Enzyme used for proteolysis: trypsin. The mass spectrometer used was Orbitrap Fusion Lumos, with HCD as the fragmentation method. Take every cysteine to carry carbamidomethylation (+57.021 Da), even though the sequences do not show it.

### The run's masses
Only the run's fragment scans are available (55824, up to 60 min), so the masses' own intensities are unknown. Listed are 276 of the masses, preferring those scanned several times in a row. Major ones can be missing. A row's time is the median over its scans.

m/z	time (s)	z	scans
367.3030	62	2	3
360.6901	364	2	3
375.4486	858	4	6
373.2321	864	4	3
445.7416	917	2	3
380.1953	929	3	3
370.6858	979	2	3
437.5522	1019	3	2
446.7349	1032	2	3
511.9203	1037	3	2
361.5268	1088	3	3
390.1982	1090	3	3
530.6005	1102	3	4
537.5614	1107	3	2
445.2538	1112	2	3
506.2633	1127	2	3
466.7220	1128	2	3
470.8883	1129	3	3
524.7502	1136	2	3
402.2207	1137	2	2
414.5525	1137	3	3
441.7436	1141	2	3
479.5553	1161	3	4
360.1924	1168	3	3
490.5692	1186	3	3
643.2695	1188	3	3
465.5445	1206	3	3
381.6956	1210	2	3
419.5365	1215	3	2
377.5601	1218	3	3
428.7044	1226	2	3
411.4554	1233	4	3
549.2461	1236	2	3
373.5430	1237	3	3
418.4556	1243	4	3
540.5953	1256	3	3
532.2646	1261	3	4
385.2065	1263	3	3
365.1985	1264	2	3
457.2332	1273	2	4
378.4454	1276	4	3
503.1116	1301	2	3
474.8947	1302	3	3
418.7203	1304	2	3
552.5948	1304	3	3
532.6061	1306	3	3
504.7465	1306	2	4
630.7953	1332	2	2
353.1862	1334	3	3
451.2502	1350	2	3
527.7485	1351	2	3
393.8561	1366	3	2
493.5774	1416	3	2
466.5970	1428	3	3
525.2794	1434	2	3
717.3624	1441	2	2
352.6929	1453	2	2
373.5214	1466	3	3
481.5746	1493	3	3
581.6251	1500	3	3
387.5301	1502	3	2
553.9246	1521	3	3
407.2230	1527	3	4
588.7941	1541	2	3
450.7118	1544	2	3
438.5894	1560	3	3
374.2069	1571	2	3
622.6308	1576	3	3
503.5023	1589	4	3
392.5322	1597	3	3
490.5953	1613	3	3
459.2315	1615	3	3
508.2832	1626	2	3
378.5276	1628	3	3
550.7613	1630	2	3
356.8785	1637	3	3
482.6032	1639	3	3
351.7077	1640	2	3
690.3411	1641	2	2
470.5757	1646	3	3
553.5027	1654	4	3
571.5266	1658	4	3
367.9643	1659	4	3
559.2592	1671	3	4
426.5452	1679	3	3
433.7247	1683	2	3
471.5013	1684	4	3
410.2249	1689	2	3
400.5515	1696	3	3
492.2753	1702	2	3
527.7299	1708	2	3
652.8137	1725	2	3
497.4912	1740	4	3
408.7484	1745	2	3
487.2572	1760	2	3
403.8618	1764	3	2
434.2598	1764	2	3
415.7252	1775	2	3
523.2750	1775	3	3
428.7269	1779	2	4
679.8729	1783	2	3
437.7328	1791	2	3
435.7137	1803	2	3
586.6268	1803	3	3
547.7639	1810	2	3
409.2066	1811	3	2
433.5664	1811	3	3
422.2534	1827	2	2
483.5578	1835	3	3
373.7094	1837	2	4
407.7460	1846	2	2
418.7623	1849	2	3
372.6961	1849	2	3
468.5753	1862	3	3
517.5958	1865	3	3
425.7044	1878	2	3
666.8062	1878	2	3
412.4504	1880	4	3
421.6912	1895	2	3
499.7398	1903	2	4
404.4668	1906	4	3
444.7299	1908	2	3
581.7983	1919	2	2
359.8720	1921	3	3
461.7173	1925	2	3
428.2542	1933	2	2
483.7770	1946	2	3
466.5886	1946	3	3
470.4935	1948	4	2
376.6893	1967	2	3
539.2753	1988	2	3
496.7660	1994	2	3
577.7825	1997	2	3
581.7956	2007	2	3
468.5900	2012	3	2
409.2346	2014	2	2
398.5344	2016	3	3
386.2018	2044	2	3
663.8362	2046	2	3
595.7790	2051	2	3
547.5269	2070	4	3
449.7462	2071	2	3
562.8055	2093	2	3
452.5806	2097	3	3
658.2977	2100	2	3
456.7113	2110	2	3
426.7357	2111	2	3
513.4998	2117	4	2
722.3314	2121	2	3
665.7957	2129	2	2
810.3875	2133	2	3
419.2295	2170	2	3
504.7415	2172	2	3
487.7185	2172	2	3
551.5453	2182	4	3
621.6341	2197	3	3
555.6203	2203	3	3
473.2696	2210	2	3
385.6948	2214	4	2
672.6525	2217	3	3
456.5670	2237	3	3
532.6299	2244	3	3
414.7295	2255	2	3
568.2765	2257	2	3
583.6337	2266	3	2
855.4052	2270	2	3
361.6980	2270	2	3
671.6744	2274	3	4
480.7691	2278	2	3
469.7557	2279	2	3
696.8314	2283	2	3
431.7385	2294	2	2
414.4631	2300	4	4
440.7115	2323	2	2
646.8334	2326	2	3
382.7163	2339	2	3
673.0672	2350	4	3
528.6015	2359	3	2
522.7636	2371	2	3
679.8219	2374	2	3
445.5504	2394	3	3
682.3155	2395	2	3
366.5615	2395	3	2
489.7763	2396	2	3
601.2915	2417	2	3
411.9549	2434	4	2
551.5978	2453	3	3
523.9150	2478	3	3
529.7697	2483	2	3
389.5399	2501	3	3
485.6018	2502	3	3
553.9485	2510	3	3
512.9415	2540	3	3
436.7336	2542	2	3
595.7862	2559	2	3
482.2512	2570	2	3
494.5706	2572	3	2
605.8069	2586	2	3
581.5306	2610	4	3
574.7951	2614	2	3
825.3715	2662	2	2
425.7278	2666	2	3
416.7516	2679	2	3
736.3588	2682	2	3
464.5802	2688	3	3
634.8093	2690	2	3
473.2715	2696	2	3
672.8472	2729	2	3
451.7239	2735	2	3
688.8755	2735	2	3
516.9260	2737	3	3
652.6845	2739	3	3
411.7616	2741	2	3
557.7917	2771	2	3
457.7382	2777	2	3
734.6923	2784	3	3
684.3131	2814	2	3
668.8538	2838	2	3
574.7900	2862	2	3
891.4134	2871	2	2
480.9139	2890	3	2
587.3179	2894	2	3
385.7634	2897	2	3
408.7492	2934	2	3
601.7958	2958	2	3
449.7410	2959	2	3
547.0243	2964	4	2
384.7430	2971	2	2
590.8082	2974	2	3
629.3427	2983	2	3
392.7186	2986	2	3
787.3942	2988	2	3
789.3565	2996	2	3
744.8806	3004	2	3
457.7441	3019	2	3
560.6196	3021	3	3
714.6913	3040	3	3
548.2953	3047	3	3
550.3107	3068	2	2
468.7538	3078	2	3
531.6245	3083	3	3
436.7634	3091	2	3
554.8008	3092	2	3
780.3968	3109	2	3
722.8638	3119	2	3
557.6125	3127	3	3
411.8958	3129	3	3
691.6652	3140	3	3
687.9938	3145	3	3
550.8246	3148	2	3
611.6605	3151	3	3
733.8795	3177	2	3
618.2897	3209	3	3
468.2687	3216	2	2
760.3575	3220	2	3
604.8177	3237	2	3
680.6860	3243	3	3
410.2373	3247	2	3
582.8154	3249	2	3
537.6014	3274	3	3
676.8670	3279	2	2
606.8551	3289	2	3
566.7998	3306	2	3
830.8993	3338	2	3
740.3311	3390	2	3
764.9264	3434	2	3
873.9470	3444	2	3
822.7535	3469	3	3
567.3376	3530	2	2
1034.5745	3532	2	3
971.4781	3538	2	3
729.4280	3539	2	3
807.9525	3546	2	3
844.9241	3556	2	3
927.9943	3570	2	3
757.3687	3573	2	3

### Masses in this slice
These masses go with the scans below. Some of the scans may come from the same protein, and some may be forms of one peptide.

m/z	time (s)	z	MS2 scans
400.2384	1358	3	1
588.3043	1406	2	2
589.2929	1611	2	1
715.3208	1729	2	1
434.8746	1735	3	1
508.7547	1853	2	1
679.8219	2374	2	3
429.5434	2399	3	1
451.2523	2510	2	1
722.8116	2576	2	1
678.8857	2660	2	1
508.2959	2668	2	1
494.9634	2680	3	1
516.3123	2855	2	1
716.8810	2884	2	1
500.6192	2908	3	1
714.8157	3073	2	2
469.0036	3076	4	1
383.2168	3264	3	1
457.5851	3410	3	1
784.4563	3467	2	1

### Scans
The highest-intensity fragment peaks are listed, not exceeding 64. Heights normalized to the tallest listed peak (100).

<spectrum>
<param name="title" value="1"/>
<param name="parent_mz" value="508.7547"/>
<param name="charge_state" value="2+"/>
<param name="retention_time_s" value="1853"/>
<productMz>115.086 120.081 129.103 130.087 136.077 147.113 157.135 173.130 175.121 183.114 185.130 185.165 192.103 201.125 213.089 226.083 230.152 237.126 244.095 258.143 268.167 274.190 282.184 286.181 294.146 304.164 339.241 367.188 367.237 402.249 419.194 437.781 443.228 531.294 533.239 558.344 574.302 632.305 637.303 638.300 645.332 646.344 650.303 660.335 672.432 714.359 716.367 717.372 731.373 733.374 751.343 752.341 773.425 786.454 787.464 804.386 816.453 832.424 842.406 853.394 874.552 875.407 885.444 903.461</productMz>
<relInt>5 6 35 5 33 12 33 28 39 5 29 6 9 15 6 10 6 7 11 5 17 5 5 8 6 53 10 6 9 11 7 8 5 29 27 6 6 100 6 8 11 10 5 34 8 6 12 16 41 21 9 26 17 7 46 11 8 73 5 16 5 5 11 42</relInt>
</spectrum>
Top hit: ENLEQ[+0.9840]QVR (more likely than not, 80%) or ENLEQQ[+0.9840]VR (less likely, 5%) or none of these (less likely, 15%)
Assigned peaks (best match): {"175.121": "y1", "274.190": "y2", "402.249": "y3", "531.294": "y4", "660.335": "y5", "773.425": "y6", "244.095": "b2", "226.083": "b2-H2O"}

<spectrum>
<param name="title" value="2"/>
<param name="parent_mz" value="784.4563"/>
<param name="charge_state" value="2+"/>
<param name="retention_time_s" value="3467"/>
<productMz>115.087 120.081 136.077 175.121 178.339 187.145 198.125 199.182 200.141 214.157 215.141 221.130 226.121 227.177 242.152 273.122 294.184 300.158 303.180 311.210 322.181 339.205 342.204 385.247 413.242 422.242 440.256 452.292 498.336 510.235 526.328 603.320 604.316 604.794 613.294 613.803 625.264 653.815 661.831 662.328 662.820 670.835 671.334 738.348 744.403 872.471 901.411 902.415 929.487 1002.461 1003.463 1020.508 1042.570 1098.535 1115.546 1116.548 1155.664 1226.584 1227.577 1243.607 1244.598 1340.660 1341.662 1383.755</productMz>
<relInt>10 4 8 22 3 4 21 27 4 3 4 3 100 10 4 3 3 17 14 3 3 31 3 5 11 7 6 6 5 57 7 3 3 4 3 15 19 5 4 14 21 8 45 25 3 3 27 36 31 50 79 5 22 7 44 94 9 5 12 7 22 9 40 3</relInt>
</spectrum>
Top hit: IADLLIGQNVLDQR (highly likely, 90%)
Assigned peaks: {"175.121": "y1", "303.180": "y2", "744.403": "y6", "872.471": "y7", "929.487": "y8", "1042.570": "y9", "1155.664": "y10", "1383.755": "y12", "300.158": "b3", "413.242": "b4", "526.328": "b5", "385.247": "a4", "498.336": "a5"}

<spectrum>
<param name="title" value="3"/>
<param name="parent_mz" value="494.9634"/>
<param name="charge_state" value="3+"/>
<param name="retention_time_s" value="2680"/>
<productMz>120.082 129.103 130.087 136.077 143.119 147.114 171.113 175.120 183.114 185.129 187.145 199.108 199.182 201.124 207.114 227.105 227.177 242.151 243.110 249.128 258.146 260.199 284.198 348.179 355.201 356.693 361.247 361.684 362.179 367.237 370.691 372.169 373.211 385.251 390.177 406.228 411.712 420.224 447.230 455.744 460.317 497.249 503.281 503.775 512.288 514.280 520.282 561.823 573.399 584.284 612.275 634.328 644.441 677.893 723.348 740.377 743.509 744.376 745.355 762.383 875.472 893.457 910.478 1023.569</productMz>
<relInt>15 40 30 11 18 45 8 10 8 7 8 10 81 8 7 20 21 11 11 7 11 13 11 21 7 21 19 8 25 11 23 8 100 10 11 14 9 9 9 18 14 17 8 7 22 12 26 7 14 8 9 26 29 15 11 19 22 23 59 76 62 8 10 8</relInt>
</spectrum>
Top hit: KDRNPEVALVTIK (almost certain, 99%)
Assigned peaks: {"147.114": "y1", "260.199": "y2", "361.247": "y3", "460.317": "y4", "573.399": "y5", "644.441": "y6", "743.509": "y7", "677.893": "y12++", "514.280": "b4", "740.377": "b6", "370.691": "b6++", "420.224": "b7++", "910.478": "b8", "455.744": "b8++", "1023.569": "b9", "512.288": "b9++", "561.823": "b10++", "129.103": "y1-H2O", "130.087": "y1-NH3", "227.105": "b2-NH3", "497.249": "b4-NH3", "249.128": "b4-NH3++", "723.348": "b6-NH3", "361.684": "b6-H2O++", "362.179": "b6-NH3++", "411.712": "b7-NH3++", "893.457": "b8-NH3", "447.230": "b8-NH3++", "503.281": "b9-H2O++", "503.775": "b9-NH3++", "284.198": "int VAL", "385.251": "int ALVT"}

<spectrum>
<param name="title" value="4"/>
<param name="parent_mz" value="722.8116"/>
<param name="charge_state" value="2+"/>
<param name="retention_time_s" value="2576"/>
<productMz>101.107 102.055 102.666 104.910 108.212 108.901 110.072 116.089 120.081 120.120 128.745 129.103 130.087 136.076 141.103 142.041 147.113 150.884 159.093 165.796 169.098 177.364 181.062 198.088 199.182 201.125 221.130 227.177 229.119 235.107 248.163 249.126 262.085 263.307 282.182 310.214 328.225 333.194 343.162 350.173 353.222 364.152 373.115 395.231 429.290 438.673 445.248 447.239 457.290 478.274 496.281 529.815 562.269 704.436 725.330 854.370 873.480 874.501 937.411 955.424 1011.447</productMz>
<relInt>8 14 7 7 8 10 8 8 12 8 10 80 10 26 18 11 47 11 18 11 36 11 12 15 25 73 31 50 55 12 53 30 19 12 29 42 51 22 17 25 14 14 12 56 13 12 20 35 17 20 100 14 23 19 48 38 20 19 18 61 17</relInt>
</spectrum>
Top hit: VENM[+15.9949]TEYN[+0.9840]NWK (highly likely, 90%) or VENM[+15.9949]TEYNN[+0.9840]WK (less likely, 5%)
Assigned peaks (best match): {"147.113": "y1", "333.194": "y2", "447.239": "y3", "562.269": "y4", "725.330": "y5", "854.370": "y6", "955.424": "y7", "229.119": "b2", "343.162": "b3", "129.103": "y1-H2O", "130.087": "y1-NH3", "937.411": "y7-H2O", "201.125": "a2", "101.107": "Imm-K", "102.055": "Imm-E", "136.076": "Imm-Y", "159.093": "Imm-W"}

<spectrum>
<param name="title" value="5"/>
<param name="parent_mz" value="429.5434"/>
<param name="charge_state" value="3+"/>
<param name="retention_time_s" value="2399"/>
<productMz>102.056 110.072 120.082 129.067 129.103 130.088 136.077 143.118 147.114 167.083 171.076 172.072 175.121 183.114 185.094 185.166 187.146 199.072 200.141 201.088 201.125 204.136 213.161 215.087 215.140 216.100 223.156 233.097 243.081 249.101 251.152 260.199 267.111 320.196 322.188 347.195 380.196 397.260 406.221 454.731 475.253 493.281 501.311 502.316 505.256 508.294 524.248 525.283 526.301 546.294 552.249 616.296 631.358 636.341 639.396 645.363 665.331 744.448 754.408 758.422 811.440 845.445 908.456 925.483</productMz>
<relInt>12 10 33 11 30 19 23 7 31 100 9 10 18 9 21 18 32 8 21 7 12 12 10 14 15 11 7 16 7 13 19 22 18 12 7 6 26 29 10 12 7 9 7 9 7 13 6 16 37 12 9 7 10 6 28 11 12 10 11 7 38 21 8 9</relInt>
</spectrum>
Top hit: EMTNGDLEHLK (almost certain, 99%)
Assigned peaks: {"147.114": "y1", "260.199": "y2", "397.260": "y3", "526.301": "y4", "639.396": "y5", "320.196": "y5++", "754.408": "y6", "811.440": "y7", "406.221": "y7++", "925.483": "y8", "129.103": "y1-H2O", "130.088": "y1-NH3", "508.294": "y4-H2O", "908.456": "y8-NH3", "454.731": "y8-NH3++", "505.256": "y9-NH3++", "243.081": "b2-H2O", "102.056": "a1", "233.097": "a2", "380.196": "int LEH", "493.281": "int LEHL", "110.072": "Imm-H"}

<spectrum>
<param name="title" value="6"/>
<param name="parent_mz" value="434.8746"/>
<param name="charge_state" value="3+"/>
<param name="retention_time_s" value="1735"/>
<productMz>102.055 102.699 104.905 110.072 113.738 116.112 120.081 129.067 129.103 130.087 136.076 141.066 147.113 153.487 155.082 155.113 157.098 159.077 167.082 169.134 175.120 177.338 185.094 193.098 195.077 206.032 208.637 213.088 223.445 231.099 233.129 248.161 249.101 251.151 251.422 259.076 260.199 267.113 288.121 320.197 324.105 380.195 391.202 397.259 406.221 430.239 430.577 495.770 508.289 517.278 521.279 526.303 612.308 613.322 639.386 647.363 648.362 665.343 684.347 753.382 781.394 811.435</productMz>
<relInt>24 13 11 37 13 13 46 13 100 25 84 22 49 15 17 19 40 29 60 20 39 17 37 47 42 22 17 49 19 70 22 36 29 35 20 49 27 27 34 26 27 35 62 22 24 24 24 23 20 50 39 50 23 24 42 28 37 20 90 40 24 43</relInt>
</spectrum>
Against scan 5, the neutral mass is about 15.99 Da heavier. The peaks in common include that scan's y1, y2, y3, y4, y5, y5++, y7 and y7++.
Top hit: EM[+15.9949]TNGDLEHLK (almost certain, 99%)
Assigned peaks: {"147.113": "y1", "260.199": "y2", "397.259": "y3", "526.303": "y4", "639.386": "y5", "320.197": "y5++", "811.435": "y7", "406.221": "y7++", "129.103": "y1-H2O", "130.087": "y1-NH3", "508.289": "y4-H2O", "213.088": "b2-CH4SO", "259.076": "b2-H2O", "102.055": "a1", "380.195": "int LEH", "110.072": "Imm-H"}

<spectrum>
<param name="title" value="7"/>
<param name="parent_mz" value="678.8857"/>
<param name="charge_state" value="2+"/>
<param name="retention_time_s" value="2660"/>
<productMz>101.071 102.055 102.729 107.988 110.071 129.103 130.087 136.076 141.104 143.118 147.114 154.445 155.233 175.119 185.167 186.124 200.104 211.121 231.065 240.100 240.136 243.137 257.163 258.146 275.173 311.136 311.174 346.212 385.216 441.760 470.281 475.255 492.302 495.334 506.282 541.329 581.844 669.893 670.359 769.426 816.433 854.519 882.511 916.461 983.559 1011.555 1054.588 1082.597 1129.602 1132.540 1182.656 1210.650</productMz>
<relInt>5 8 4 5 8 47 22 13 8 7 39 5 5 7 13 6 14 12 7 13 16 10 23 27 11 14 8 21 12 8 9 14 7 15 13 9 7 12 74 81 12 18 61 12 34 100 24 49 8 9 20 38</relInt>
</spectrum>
Top hit: ARLEAEVLEAQK (almost certain, 99%)
Assigned peaks: {"147.114": "y1", "275.173": "y2", "346.212": "y3", "475.255": "y4", "470.281": "b4", "670.359": "b6", "769.426": "b7", "385.216": "b7++", "882.511": "b8", "441.760": "b8++", "1011.555": "b9", "506.282": "b9++", "1082.597": "b10", "1210.650": "b11", "129.103": "y1-H2O", "130.087": "y1-NH3", "257.163": "y2-H2O", "258.146": "y2-NH3", "211.121": "b2-NH3", "854.519": "a8", "983.559": "a9", "1182.656": "a11", "200.104": "int AQ", "243.137": "int LE", "101.071": "Imm-Q", "102.055": "Imm-E"}

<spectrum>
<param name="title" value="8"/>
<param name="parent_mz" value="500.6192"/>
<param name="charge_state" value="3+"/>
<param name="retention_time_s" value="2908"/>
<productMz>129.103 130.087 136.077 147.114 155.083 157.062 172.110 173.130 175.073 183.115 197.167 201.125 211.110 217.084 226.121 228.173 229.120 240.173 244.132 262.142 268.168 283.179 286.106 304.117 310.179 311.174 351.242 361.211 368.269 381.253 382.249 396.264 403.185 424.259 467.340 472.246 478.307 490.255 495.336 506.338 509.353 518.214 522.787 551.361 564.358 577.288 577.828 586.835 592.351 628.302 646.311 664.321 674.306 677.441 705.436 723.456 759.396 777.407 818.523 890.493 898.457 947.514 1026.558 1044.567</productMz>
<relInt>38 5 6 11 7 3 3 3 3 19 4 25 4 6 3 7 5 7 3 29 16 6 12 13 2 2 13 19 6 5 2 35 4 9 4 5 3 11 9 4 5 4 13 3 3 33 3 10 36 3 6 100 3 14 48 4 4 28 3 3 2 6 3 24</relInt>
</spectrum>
Top hit: EVVKPGILSSEVDK (almost certain, 99%)
Assigned peaks: {"147.114": "y1", "262.142": "y2", "361.211": "y3", "490.255": "y4", "577.288": "y5", "664.321": "y6", "777.407": "y7", "890.493": "y8", "947.514": "y9", "1044.567": "y10", "522.787": "y10++", "586.835": "y11++", "229.120": "b2", "129.103": "y1-H2O", "130.087": "y1-NH3", "244.132": "y2-H2O", "472.246": "y4-H2O", "646.311": "y6-H2O", "759.396": "y7-H2O", "1026.558": "y10-H2O", "577.828": "y11-H2O++", "211.110": "b2-H2O", "310.179": "b3-H2O", "268.168": "b5-H2O++", "592.351": "b6-H2O", "705.436": "b7-H2O", "818.523": "b8-H2O", "201.125": "a2", "155.083": "int PG", "157.062": "int SS-H2O", "175.073": "int SS", "217.084": "int SE", "228.173": "int VK", "283.179": "int KPG", "286.106": "int SSE-H2O", "304.117": "int SSE", "381.253": "int PGIL", "382.249": "int VKPG", "396.264": "int KPGI", "403.185": "int SSEV"}

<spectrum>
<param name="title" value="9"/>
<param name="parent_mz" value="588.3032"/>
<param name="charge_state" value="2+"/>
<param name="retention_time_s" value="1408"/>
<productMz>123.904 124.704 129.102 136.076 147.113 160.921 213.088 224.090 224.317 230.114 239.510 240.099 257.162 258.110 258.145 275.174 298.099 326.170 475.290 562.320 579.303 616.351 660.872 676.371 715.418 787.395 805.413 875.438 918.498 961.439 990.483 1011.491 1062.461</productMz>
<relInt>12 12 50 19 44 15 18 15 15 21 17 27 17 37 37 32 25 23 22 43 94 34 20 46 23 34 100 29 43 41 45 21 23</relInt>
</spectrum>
Top hit: QEIENSSIQK (almost certain, 99%)
Assigned peaks: {"147.113": "y1", "275.174": "y2", "475.290": "y4", "562.320": "y5", "676.371": "y6", "805.413": "y7", "918.498": "y8", "258.110": "b2", "129.102": "y1-H2O", "257.162": "y2-H2O", "258.145": "y2-NH3", "787.395": "y7-H2O", "240.099": "b2-H2O", "1011.491": "b9-H2O", "230.114": "a2", "579.303": "prec-H2O++"}

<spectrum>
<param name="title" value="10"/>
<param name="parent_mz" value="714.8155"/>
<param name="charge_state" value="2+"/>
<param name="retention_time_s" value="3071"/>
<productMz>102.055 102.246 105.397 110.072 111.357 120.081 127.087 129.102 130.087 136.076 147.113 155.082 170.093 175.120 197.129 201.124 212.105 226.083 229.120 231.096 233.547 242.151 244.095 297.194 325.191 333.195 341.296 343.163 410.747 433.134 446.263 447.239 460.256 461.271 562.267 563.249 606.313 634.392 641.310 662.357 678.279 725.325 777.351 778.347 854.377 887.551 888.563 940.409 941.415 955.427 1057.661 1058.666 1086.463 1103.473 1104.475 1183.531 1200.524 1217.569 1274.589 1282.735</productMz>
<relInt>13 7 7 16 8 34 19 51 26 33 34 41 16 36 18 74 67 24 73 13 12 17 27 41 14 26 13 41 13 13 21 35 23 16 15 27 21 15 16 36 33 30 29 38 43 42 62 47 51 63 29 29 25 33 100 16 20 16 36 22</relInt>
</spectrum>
Relative to scan 4, the neutral mass is about 15.99 Da lighter. Recurring here: that scan's b3, y1, y2, y3, y4, y5, y6 and y7.
Top hit: VENMTEYN[+0.9840]NWK (highly likely, 95%)
Assigned peaks: {"147.113": "y1", "333.195": "y2", "447.239": "y3", "562.267": "y4", "725.325": "y5", "854.377": "y6", "955.427": "y7", "1086.463": "y8", "1200.524": "y9", "229.120": "b2", "343.163": "b3", "129.102": "y1-H2O", "130.087": "y1-NH3", "201.124": "a2", "102.055": "Imm-E", "136.076": "Imm-Y"}

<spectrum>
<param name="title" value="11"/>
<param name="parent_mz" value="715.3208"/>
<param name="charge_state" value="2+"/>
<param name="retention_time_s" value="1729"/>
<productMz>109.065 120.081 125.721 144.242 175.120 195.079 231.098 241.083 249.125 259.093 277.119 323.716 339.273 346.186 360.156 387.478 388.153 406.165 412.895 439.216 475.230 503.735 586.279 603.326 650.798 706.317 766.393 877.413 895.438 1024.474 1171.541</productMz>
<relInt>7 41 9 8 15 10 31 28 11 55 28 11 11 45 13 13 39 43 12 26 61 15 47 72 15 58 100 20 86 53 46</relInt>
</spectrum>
Top hit: EEFEEYKEGNR (almost certain, 99%)
Assigned peaks: {"175.120": "y1", "346.186": "y3", "475.230": "y4", "603.326": "y5", "766.393": "y6", "895.438": "y7", "1024.474": "y8", "1171.541": "y9", "586.279": "y9++", "650.798": "y10++", "259.093": "b2", "406.165": "b3", "877.413": "y7-H2O", "439.216": "y7-H2O++", "503.735": "y8-H2O++", "241.083": "b2-H2O", "388.153": "b3-H2O", "231.098": "a2", "706.317": "prec-H2O++", "249.125": "int EF-CO", "277.119": "int EF", "120.081": "Imm-F"}

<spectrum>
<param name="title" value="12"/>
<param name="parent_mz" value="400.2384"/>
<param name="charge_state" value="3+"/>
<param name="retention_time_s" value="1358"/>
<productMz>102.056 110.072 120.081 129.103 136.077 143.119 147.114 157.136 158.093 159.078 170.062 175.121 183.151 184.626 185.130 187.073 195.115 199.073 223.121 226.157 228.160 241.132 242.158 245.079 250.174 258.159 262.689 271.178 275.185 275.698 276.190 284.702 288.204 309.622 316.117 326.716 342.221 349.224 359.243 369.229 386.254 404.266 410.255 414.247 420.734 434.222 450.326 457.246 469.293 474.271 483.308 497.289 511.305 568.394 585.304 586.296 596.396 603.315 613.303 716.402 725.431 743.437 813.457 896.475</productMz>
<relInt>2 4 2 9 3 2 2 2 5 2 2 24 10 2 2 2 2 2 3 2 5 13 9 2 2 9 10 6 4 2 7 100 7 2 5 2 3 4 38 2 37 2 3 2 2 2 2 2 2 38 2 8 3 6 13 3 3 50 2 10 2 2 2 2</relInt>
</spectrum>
Top hit: TRKPIEDALR (almost certain, 99%)
Assigned peaks: {"175.121": "y1", "288.204": "y2", "359.243": "y3", "474.271": "y4", "603.315": "y5", "716.402": "y6", "813.457": "y7", "258.159": "b2", "386.254": "b3", "483.308": "b4", "242.158": "b4++", "596.396": "b5", "725.431": "b6", "420.734": "b7++", "158.093": "y1-NH3", "271.178": "y2-NH3", "342.221": "y3-NH3", "457.246": "y4-NH3", "585.304": "y5-H2O", "586.296": "y5-NH3", "241.132": "b2-NH3", "369.229": "b3-NH3", "184.626": "b3-H2O++", "568.394": "a5", "157.136": "int AL-CO", "159.078": "int DA-CO", "185.130": "int AL", "187.073": "int DA", "226.157": "int KP", "245.079": "int ED", "316.117": "int EDA", "102.056": "Imm-E"}

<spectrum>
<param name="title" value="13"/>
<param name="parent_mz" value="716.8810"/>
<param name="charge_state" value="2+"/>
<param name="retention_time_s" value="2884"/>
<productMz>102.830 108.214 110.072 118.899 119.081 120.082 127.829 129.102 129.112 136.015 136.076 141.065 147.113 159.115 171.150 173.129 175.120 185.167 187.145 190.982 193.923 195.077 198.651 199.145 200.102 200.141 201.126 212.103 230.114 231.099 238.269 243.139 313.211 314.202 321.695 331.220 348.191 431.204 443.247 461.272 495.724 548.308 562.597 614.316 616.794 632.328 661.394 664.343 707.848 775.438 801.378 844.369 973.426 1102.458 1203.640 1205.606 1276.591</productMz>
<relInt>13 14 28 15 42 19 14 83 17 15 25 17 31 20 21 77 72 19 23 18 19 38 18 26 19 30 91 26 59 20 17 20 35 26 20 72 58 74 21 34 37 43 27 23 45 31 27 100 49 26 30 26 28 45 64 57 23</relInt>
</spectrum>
Top hit: TQSNNLNLSLSNK (almost certain, 99%)
Assigned peaks: {"147.113": "y1", "348.191": "y3", "461.272": "y4", "548.308": "y5", "661.394": "y6", "775.438": "y7", "1203.640": "y11", "230.114": "b2", "129.102": "y1-H2O", "212.103": "b2-H2O"}

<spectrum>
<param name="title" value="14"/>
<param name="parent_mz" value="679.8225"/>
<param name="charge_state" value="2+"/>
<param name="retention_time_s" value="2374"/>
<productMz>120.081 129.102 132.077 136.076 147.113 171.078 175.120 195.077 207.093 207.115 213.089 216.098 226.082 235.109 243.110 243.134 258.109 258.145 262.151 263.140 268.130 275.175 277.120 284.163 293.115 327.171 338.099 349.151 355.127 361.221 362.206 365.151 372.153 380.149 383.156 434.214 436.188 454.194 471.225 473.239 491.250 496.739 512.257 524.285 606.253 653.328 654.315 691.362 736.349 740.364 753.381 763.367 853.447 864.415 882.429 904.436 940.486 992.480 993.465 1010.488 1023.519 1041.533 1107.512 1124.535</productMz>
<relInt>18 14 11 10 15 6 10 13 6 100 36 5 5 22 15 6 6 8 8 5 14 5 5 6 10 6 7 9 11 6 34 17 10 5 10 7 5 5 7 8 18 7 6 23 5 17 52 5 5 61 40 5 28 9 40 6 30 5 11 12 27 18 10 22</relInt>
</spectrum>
Top hit: SFNQQ[+0.9840]VYESQK (almost certain, 98%)
Assigned peaks: {"147.113": "y1", "275.175": "y2", "362.206": "y3", "491.250": "y4", "654.315": "y5", "753.381": "y6", "882.429": "y7", "1010.488": "y8", "1124.535": "y9", "235.109": "b2", "349.151": "b3", "606.253": "b5", "129.102": "y1-H2O", "258.145": "y2-NH3", "473.239": "y4-H2O", "736.349": "y6-NH3", "864.415": "y7-H2O", "992.480": "y8-H2O", "993.465": "y8-NH3", "496.739": "y8-H2O++", "1107.512": "y9-NH3", "207.115": "a2", "216.098": "int SQ", "243.110": "int NQ", "258.109": "int QQ[+0.9840]", "263.140": "int VY", "293.115": "int YE", "372.153": "int NQQ[+0.9840]", "380.149": "int YES", "471.225": "int NQQ[+0.9840]V", "120.081": "Imm-F", "136.076": "Imm-Y"}

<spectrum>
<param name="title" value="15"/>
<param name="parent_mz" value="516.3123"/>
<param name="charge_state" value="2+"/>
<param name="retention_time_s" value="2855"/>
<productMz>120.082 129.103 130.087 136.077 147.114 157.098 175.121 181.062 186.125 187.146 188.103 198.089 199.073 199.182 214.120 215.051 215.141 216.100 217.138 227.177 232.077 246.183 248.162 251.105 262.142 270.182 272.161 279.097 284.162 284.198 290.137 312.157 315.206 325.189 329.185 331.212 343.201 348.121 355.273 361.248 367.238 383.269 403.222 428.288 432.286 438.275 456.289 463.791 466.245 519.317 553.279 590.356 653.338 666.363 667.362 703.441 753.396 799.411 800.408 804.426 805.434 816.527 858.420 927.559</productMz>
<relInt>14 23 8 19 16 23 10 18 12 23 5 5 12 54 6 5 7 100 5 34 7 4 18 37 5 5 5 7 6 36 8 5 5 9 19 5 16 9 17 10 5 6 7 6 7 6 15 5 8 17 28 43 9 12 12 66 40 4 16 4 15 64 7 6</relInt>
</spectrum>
Top hit: SQILASAITK (almost certain, 99%)
Assigned peaks: {"147.114": "y1", "248.162": "y2", "361.248": "y3", "432.286": "y4", "519.317": "y5", "590.356": "y6", "703.441": "y7", "816.527": "y8", "216.100": "b2", "329.185": "b3", "129.103": "y1-H2O", "130.087": "y1-NH3", "927.559": "y9-NH3", "463.791": "y9-H2O++", "198.089": "b2-H2O", "199.073": "b2-NH3", "312.157": "b3-NH3", "188.103": "a2", "272.161": "int LAS", "343.201": "int LASA"}

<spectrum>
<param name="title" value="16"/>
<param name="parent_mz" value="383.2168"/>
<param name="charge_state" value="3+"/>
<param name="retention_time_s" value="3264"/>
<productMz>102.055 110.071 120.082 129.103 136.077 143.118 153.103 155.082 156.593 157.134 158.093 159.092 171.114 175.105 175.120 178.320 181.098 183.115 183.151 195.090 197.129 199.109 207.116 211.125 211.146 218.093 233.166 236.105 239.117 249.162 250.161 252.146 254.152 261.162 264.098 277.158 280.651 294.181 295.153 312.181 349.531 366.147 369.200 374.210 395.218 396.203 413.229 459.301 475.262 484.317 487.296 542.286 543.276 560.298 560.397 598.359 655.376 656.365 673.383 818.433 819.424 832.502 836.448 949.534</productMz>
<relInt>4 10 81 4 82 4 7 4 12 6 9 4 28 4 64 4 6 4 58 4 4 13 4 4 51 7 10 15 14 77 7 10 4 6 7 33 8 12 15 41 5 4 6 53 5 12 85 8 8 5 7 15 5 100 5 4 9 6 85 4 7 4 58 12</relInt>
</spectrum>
Top hit: TPLYLFTHR (almost certain, 99%)
Assigned peaks: {"175.120": "y1", "312.181": "y2", "156.593": "y2++", "413.229": "y3", "207.116": "y3++", "560.298": "y4", "280.651": "y4++", "673.383": "y5", "949.534": "y7", "349.531": "y8+++", "199.109": "b2", "475.262": "b4", "158.093": "y1-NH3", "295.153": "y2-NH3", "395.218": "y3-H2O", "396.203": "y3-NH3", "542.286": "y4-H2O", "543.276": "y4-NH3", "655.376": "y5-H2O", "656.365": "y5-NH3", "818.433": "y6-H2O", "819.424": "y6-NH3", "181.098": "b2-H2O", "294.181": "b3-H2O", "171.114": "a2", "183.151": "int PL-CO", "211.146": "int PL", "233.166": "int LF-CO", "239.117": "int TH", "249.162": "int LY-CO", "261.162": "int LF", "277.158": "int LY", "374.210": "int PLY", "487.296": "int PLYL", "110.071": "Imm-H", "120.082": "Imm-F", "136.077": "Imm-Y"}

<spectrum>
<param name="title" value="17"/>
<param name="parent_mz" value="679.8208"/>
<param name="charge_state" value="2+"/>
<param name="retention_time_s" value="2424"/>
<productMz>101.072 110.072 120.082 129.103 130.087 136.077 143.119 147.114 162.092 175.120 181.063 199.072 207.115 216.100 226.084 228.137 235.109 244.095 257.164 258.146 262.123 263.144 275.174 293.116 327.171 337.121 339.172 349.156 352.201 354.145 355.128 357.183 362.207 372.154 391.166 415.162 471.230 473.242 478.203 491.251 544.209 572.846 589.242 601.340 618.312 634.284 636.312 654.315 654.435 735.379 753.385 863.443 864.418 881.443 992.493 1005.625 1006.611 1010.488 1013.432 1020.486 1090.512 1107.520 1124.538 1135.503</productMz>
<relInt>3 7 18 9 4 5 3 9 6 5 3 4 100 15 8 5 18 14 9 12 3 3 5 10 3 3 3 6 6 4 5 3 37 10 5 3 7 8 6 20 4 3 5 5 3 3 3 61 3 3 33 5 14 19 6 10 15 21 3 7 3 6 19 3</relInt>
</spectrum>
The same precursor as scan 14. A modification may sit on another residue here, which would move the fragments between the two sites. The peaks in common include scan 14's y1, y2, y3, y4, y5, y6, y8 and y9.
Top hit: SFNQ[+0.9840]QVYESQK (almost certain, 99%)
Assigned peaks: {"147.114": "y1", "275.174": "y2", "362.207": "y3", "491.251": "y4", "654.315": "y5", "753.385": "y6", "881.443": "y7", "1010.488": "y8", "1124.538": "y9", "235.109": "b2", "349.156": "b3", "478.203": "b4", "129.103": "y1-H2O", "130.087": "y1-NH3", "257.164": "y2-H2O", "258.146": "y2-NH3", "473.242": "y4-H2O", "735.379": "y6-H2O", "863.443": "y7-H2O", "864.418": "y7-NH3", "207.115": "a2", "216.100": "int SQ", "228.137": "int QV", "244.095": "int NQ[+0.9840]", "262.123": "int FN", "263.144": "int VY", "293.116": "int YE", "372.154": "int NQ[+0.9840]Q", "391.166": "int FNQ[+0.9840]", "101.072": "Imm-Q", "120.082": "Imm-F", "136.077": "Imm-Y"}

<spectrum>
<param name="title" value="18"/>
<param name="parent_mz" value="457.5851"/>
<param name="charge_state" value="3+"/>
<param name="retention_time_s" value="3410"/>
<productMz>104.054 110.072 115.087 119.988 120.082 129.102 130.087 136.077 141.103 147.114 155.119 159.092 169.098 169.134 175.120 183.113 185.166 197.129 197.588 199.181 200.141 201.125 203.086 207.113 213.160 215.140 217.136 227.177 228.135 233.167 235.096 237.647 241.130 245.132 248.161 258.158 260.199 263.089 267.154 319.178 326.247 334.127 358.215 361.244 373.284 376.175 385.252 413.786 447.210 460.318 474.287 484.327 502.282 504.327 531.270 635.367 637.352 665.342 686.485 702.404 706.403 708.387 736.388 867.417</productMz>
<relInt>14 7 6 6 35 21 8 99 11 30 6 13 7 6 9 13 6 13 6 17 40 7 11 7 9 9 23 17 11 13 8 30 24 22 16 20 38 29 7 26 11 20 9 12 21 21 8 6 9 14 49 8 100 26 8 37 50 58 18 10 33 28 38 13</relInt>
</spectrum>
Top hit: TRPFYAMMLLK (almost certain, 99%)
Assigned peaks: {"147.114": "y1", "260.199": "y2", "373.284": "y3", "504.327": "y4", "635.367": "y5", "706.403": "y6", "258.158": "b2", "502.282": "b4", "665.342": "b5", "736.388": "b6", "867.417": "b7", "129.102": "y1-H2O", "130.087": "y1-NH3", "241.130": "b2-NH3", "474.287": "a4", "637.352": "a5", "708.387": "a6", "199.181": "int LL-CO", "203.086": "int AM", "217.136": "int PF-CO", "227.177": "int LL", "235.096": "int MM-CO", "245.132": "int PF", "263.089": "int MM", "334.127": "int AMM", "376.175": "int MML", "447.210": "int AMML", "104.054": "Imm-M", "120.082": "Imm-F", "136.077": "Imm-Y"}

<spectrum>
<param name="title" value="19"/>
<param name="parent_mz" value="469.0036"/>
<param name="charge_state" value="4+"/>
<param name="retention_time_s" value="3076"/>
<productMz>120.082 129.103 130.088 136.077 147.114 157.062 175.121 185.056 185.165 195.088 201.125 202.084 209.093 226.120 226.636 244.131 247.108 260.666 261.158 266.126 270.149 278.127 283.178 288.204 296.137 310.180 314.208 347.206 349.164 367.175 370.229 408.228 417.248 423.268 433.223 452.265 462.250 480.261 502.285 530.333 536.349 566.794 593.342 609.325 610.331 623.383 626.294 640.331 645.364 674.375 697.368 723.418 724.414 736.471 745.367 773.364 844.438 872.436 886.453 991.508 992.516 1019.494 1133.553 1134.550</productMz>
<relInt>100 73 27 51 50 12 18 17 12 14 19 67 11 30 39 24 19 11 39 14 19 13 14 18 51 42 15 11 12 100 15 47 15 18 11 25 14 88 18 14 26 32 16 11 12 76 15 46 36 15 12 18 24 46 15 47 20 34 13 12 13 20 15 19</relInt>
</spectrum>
Top hit: TGHAIIFERPNEVFNK via the M+1 peak (almost certain, 99%)
Assigned peaks: {"147.114": "y1", "261.158": "y2", "408.228": "y3", "566.794": "y9++", "640.331": "y10++", "296.137": "b3", "367.175": "b4", "480.261": "b5", "593.342": "b6", "129.103": "y1-H2O", "130.088": "y1-NH3", "244.131": "y2-NH3", "278.127": "b3-H2O", "349.164": "b4-H2O", "462.250": "b5-H2O", "452.265": "a5", "266.126": "int GHA", "433.223": "int FER", "120.082": "Imm-F"}

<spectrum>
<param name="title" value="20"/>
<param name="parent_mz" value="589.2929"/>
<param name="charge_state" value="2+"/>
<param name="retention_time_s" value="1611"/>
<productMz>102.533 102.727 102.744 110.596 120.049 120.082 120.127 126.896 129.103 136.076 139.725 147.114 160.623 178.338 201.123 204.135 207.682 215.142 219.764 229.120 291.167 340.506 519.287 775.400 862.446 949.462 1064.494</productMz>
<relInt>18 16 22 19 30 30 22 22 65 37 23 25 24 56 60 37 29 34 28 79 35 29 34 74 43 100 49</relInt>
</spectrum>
Top hit: IDSSGAQDISGK (almost certain, 99%)
Assigned peaks: {"147.114": "y1", "204.135": "y2", "291.167": "y3", "519.287": "y5", "775.400": "y8", "949.462": "y10", "1064.494": "y11", "229.120": "b2", "129.103": "y1-H2O", "201.123": "a2"}

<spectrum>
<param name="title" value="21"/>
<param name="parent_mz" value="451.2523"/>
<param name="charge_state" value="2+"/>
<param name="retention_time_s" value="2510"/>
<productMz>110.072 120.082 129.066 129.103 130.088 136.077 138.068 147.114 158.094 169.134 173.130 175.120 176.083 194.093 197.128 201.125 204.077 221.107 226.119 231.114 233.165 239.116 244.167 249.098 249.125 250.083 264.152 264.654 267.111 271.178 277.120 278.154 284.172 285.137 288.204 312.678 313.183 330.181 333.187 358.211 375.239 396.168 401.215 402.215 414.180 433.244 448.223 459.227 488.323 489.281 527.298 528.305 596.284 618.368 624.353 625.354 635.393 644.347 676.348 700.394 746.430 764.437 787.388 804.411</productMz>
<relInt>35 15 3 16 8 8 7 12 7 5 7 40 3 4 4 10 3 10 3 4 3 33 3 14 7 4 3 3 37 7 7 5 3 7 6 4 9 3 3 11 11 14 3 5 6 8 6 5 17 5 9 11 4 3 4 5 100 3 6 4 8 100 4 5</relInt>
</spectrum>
Top hit: HEFISIR (almost certain, 99%)
Assigned peaks: {"175.120": "y1", "288.204": "y2", "375.239": "y3", "488.323": "y4", "635.393": "y5", "764.437": "y6", "267.111": "b2", "414.180": "b3", "158.094": "y1-NH3", "271.178": "y2-NH3", "358.211": "y3-NH3", "618.368": "y5-NH3", "746.430": "y6-H2O", "249.098": "b2-H2O", "396.168": "b3-H2O", "596.284": "b5-H2O", "239.116": "a2", "173.130": "int IS-CO", "201.125": "int IS", "249.125": "int EF-CO", "277.120": "int EF", "110.072": "Imm-H", "120.082": "Imm-F"}

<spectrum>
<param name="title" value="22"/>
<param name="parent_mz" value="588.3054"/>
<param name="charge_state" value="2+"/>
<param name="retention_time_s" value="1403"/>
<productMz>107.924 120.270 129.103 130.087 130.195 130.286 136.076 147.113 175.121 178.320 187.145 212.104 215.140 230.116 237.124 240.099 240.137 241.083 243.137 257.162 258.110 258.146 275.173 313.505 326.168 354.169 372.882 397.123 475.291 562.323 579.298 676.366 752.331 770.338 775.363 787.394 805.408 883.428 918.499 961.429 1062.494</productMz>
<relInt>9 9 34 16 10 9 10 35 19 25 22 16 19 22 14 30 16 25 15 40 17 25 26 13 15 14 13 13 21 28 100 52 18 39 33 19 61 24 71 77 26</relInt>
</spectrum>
Same precursor as scan 9 and at about the same time. Shared peaks include that scan's b2, y1, y2, y4, y5, y6, y7 and y8.
Top hit: QEIENSSIQK (almost certain, 99%)
Assigned peaks: {"147.113": "y1", "275.173": "y2", "475.291": "y4", "562.323": "y5", "676.366": "y6", "805.408": "y7", "918.499": "y8", "258.110": "b2", "129.103": "y1-H2O", "130.087": "y1-NH3", "257.162": "y2-H2O", "258.146": "y2-NH3", "787.394": "y7-H2O", "240.099": "b2-H2O", "241.083": "b2-NH3", "354.169": "b3-NH3", "770.338": "b7-H2O", "883.428": "b8-H2O", "230.116": "a2", "579.298": "prec-H2O++", "215.140": "int EI-CO", "243.137": "int EI"}

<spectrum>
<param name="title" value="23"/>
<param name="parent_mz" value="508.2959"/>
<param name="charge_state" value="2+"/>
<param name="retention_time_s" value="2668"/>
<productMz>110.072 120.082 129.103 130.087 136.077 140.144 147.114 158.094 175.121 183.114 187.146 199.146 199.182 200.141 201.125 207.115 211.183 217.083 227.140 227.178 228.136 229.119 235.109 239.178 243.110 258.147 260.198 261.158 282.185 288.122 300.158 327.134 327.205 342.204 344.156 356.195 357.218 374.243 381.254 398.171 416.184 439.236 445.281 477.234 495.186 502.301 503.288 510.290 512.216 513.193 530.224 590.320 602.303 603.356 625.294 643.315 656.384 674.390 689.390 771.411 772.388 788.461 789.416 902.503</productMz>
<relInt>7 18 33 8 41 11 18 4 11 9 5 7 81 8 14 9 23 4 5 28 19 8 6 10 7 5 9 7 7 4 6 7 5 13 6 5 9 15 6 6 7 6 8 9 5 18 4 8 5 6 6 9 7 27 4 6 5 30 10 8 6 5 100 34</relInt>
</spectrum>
Top hit: LNVVISQ[+0.9840]NK (highly likely, 90%) or LNVVISQN[+0.9840]K (less likely, 5%)
Assigned peaks (best match): {"147.114": "y1", "261.158": "y2", "477.234": "y4", "590.320": "y5", "689.390": "y6", "788.461": "y7", "902.503": "y8", "228.136": "b2", "327.205": "b3", "129.103": "y1-H2O", "130.087": "y1-NH3", "200.141": "a2"}

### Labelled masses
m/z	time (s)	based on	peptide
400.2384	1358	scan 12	TRKPIEDALR
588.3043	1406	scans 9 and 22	QEIENSSIQK
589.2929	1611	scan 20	IDSSGAQDISGK
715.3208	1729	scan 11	EEFEEYKEGNR
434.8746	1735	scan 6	EM[+15.9949]TNGDLEHLK
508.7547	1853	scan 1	ENLEQ[+0.9840]QVR (site uncertain)
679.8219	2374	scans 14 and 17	SFNQ[+0.9840]QVYESQK
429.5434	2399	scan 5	EMTNGDLEHLK
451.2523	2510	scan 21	HEFISIR
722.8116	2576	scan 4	VENM[+15.9949]TEYN[+0.9840]NWK (site uncertain)
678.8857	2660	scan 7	ARLEAEVLEAQK
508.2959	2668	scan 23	LNVVISQ[+0.9840]NK (site uncertain)
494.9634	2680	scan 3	KDRNPEVALVTIK
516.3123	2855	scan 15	SQILASAITK
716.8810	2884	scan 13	TQSNNLNLSLSNK
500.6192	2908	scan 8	EVVKPGILSSEVDK
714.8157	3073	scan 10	VENMTEYN[+0.9840]NWK
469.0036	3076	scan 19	TGHAIIFERPNEVFNK via the M+1 peak
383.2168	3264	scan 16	TPLYLFTHR
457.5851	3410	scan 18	TRPFYAMMLLK
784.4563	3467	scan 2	IADLLIGQNVLDQR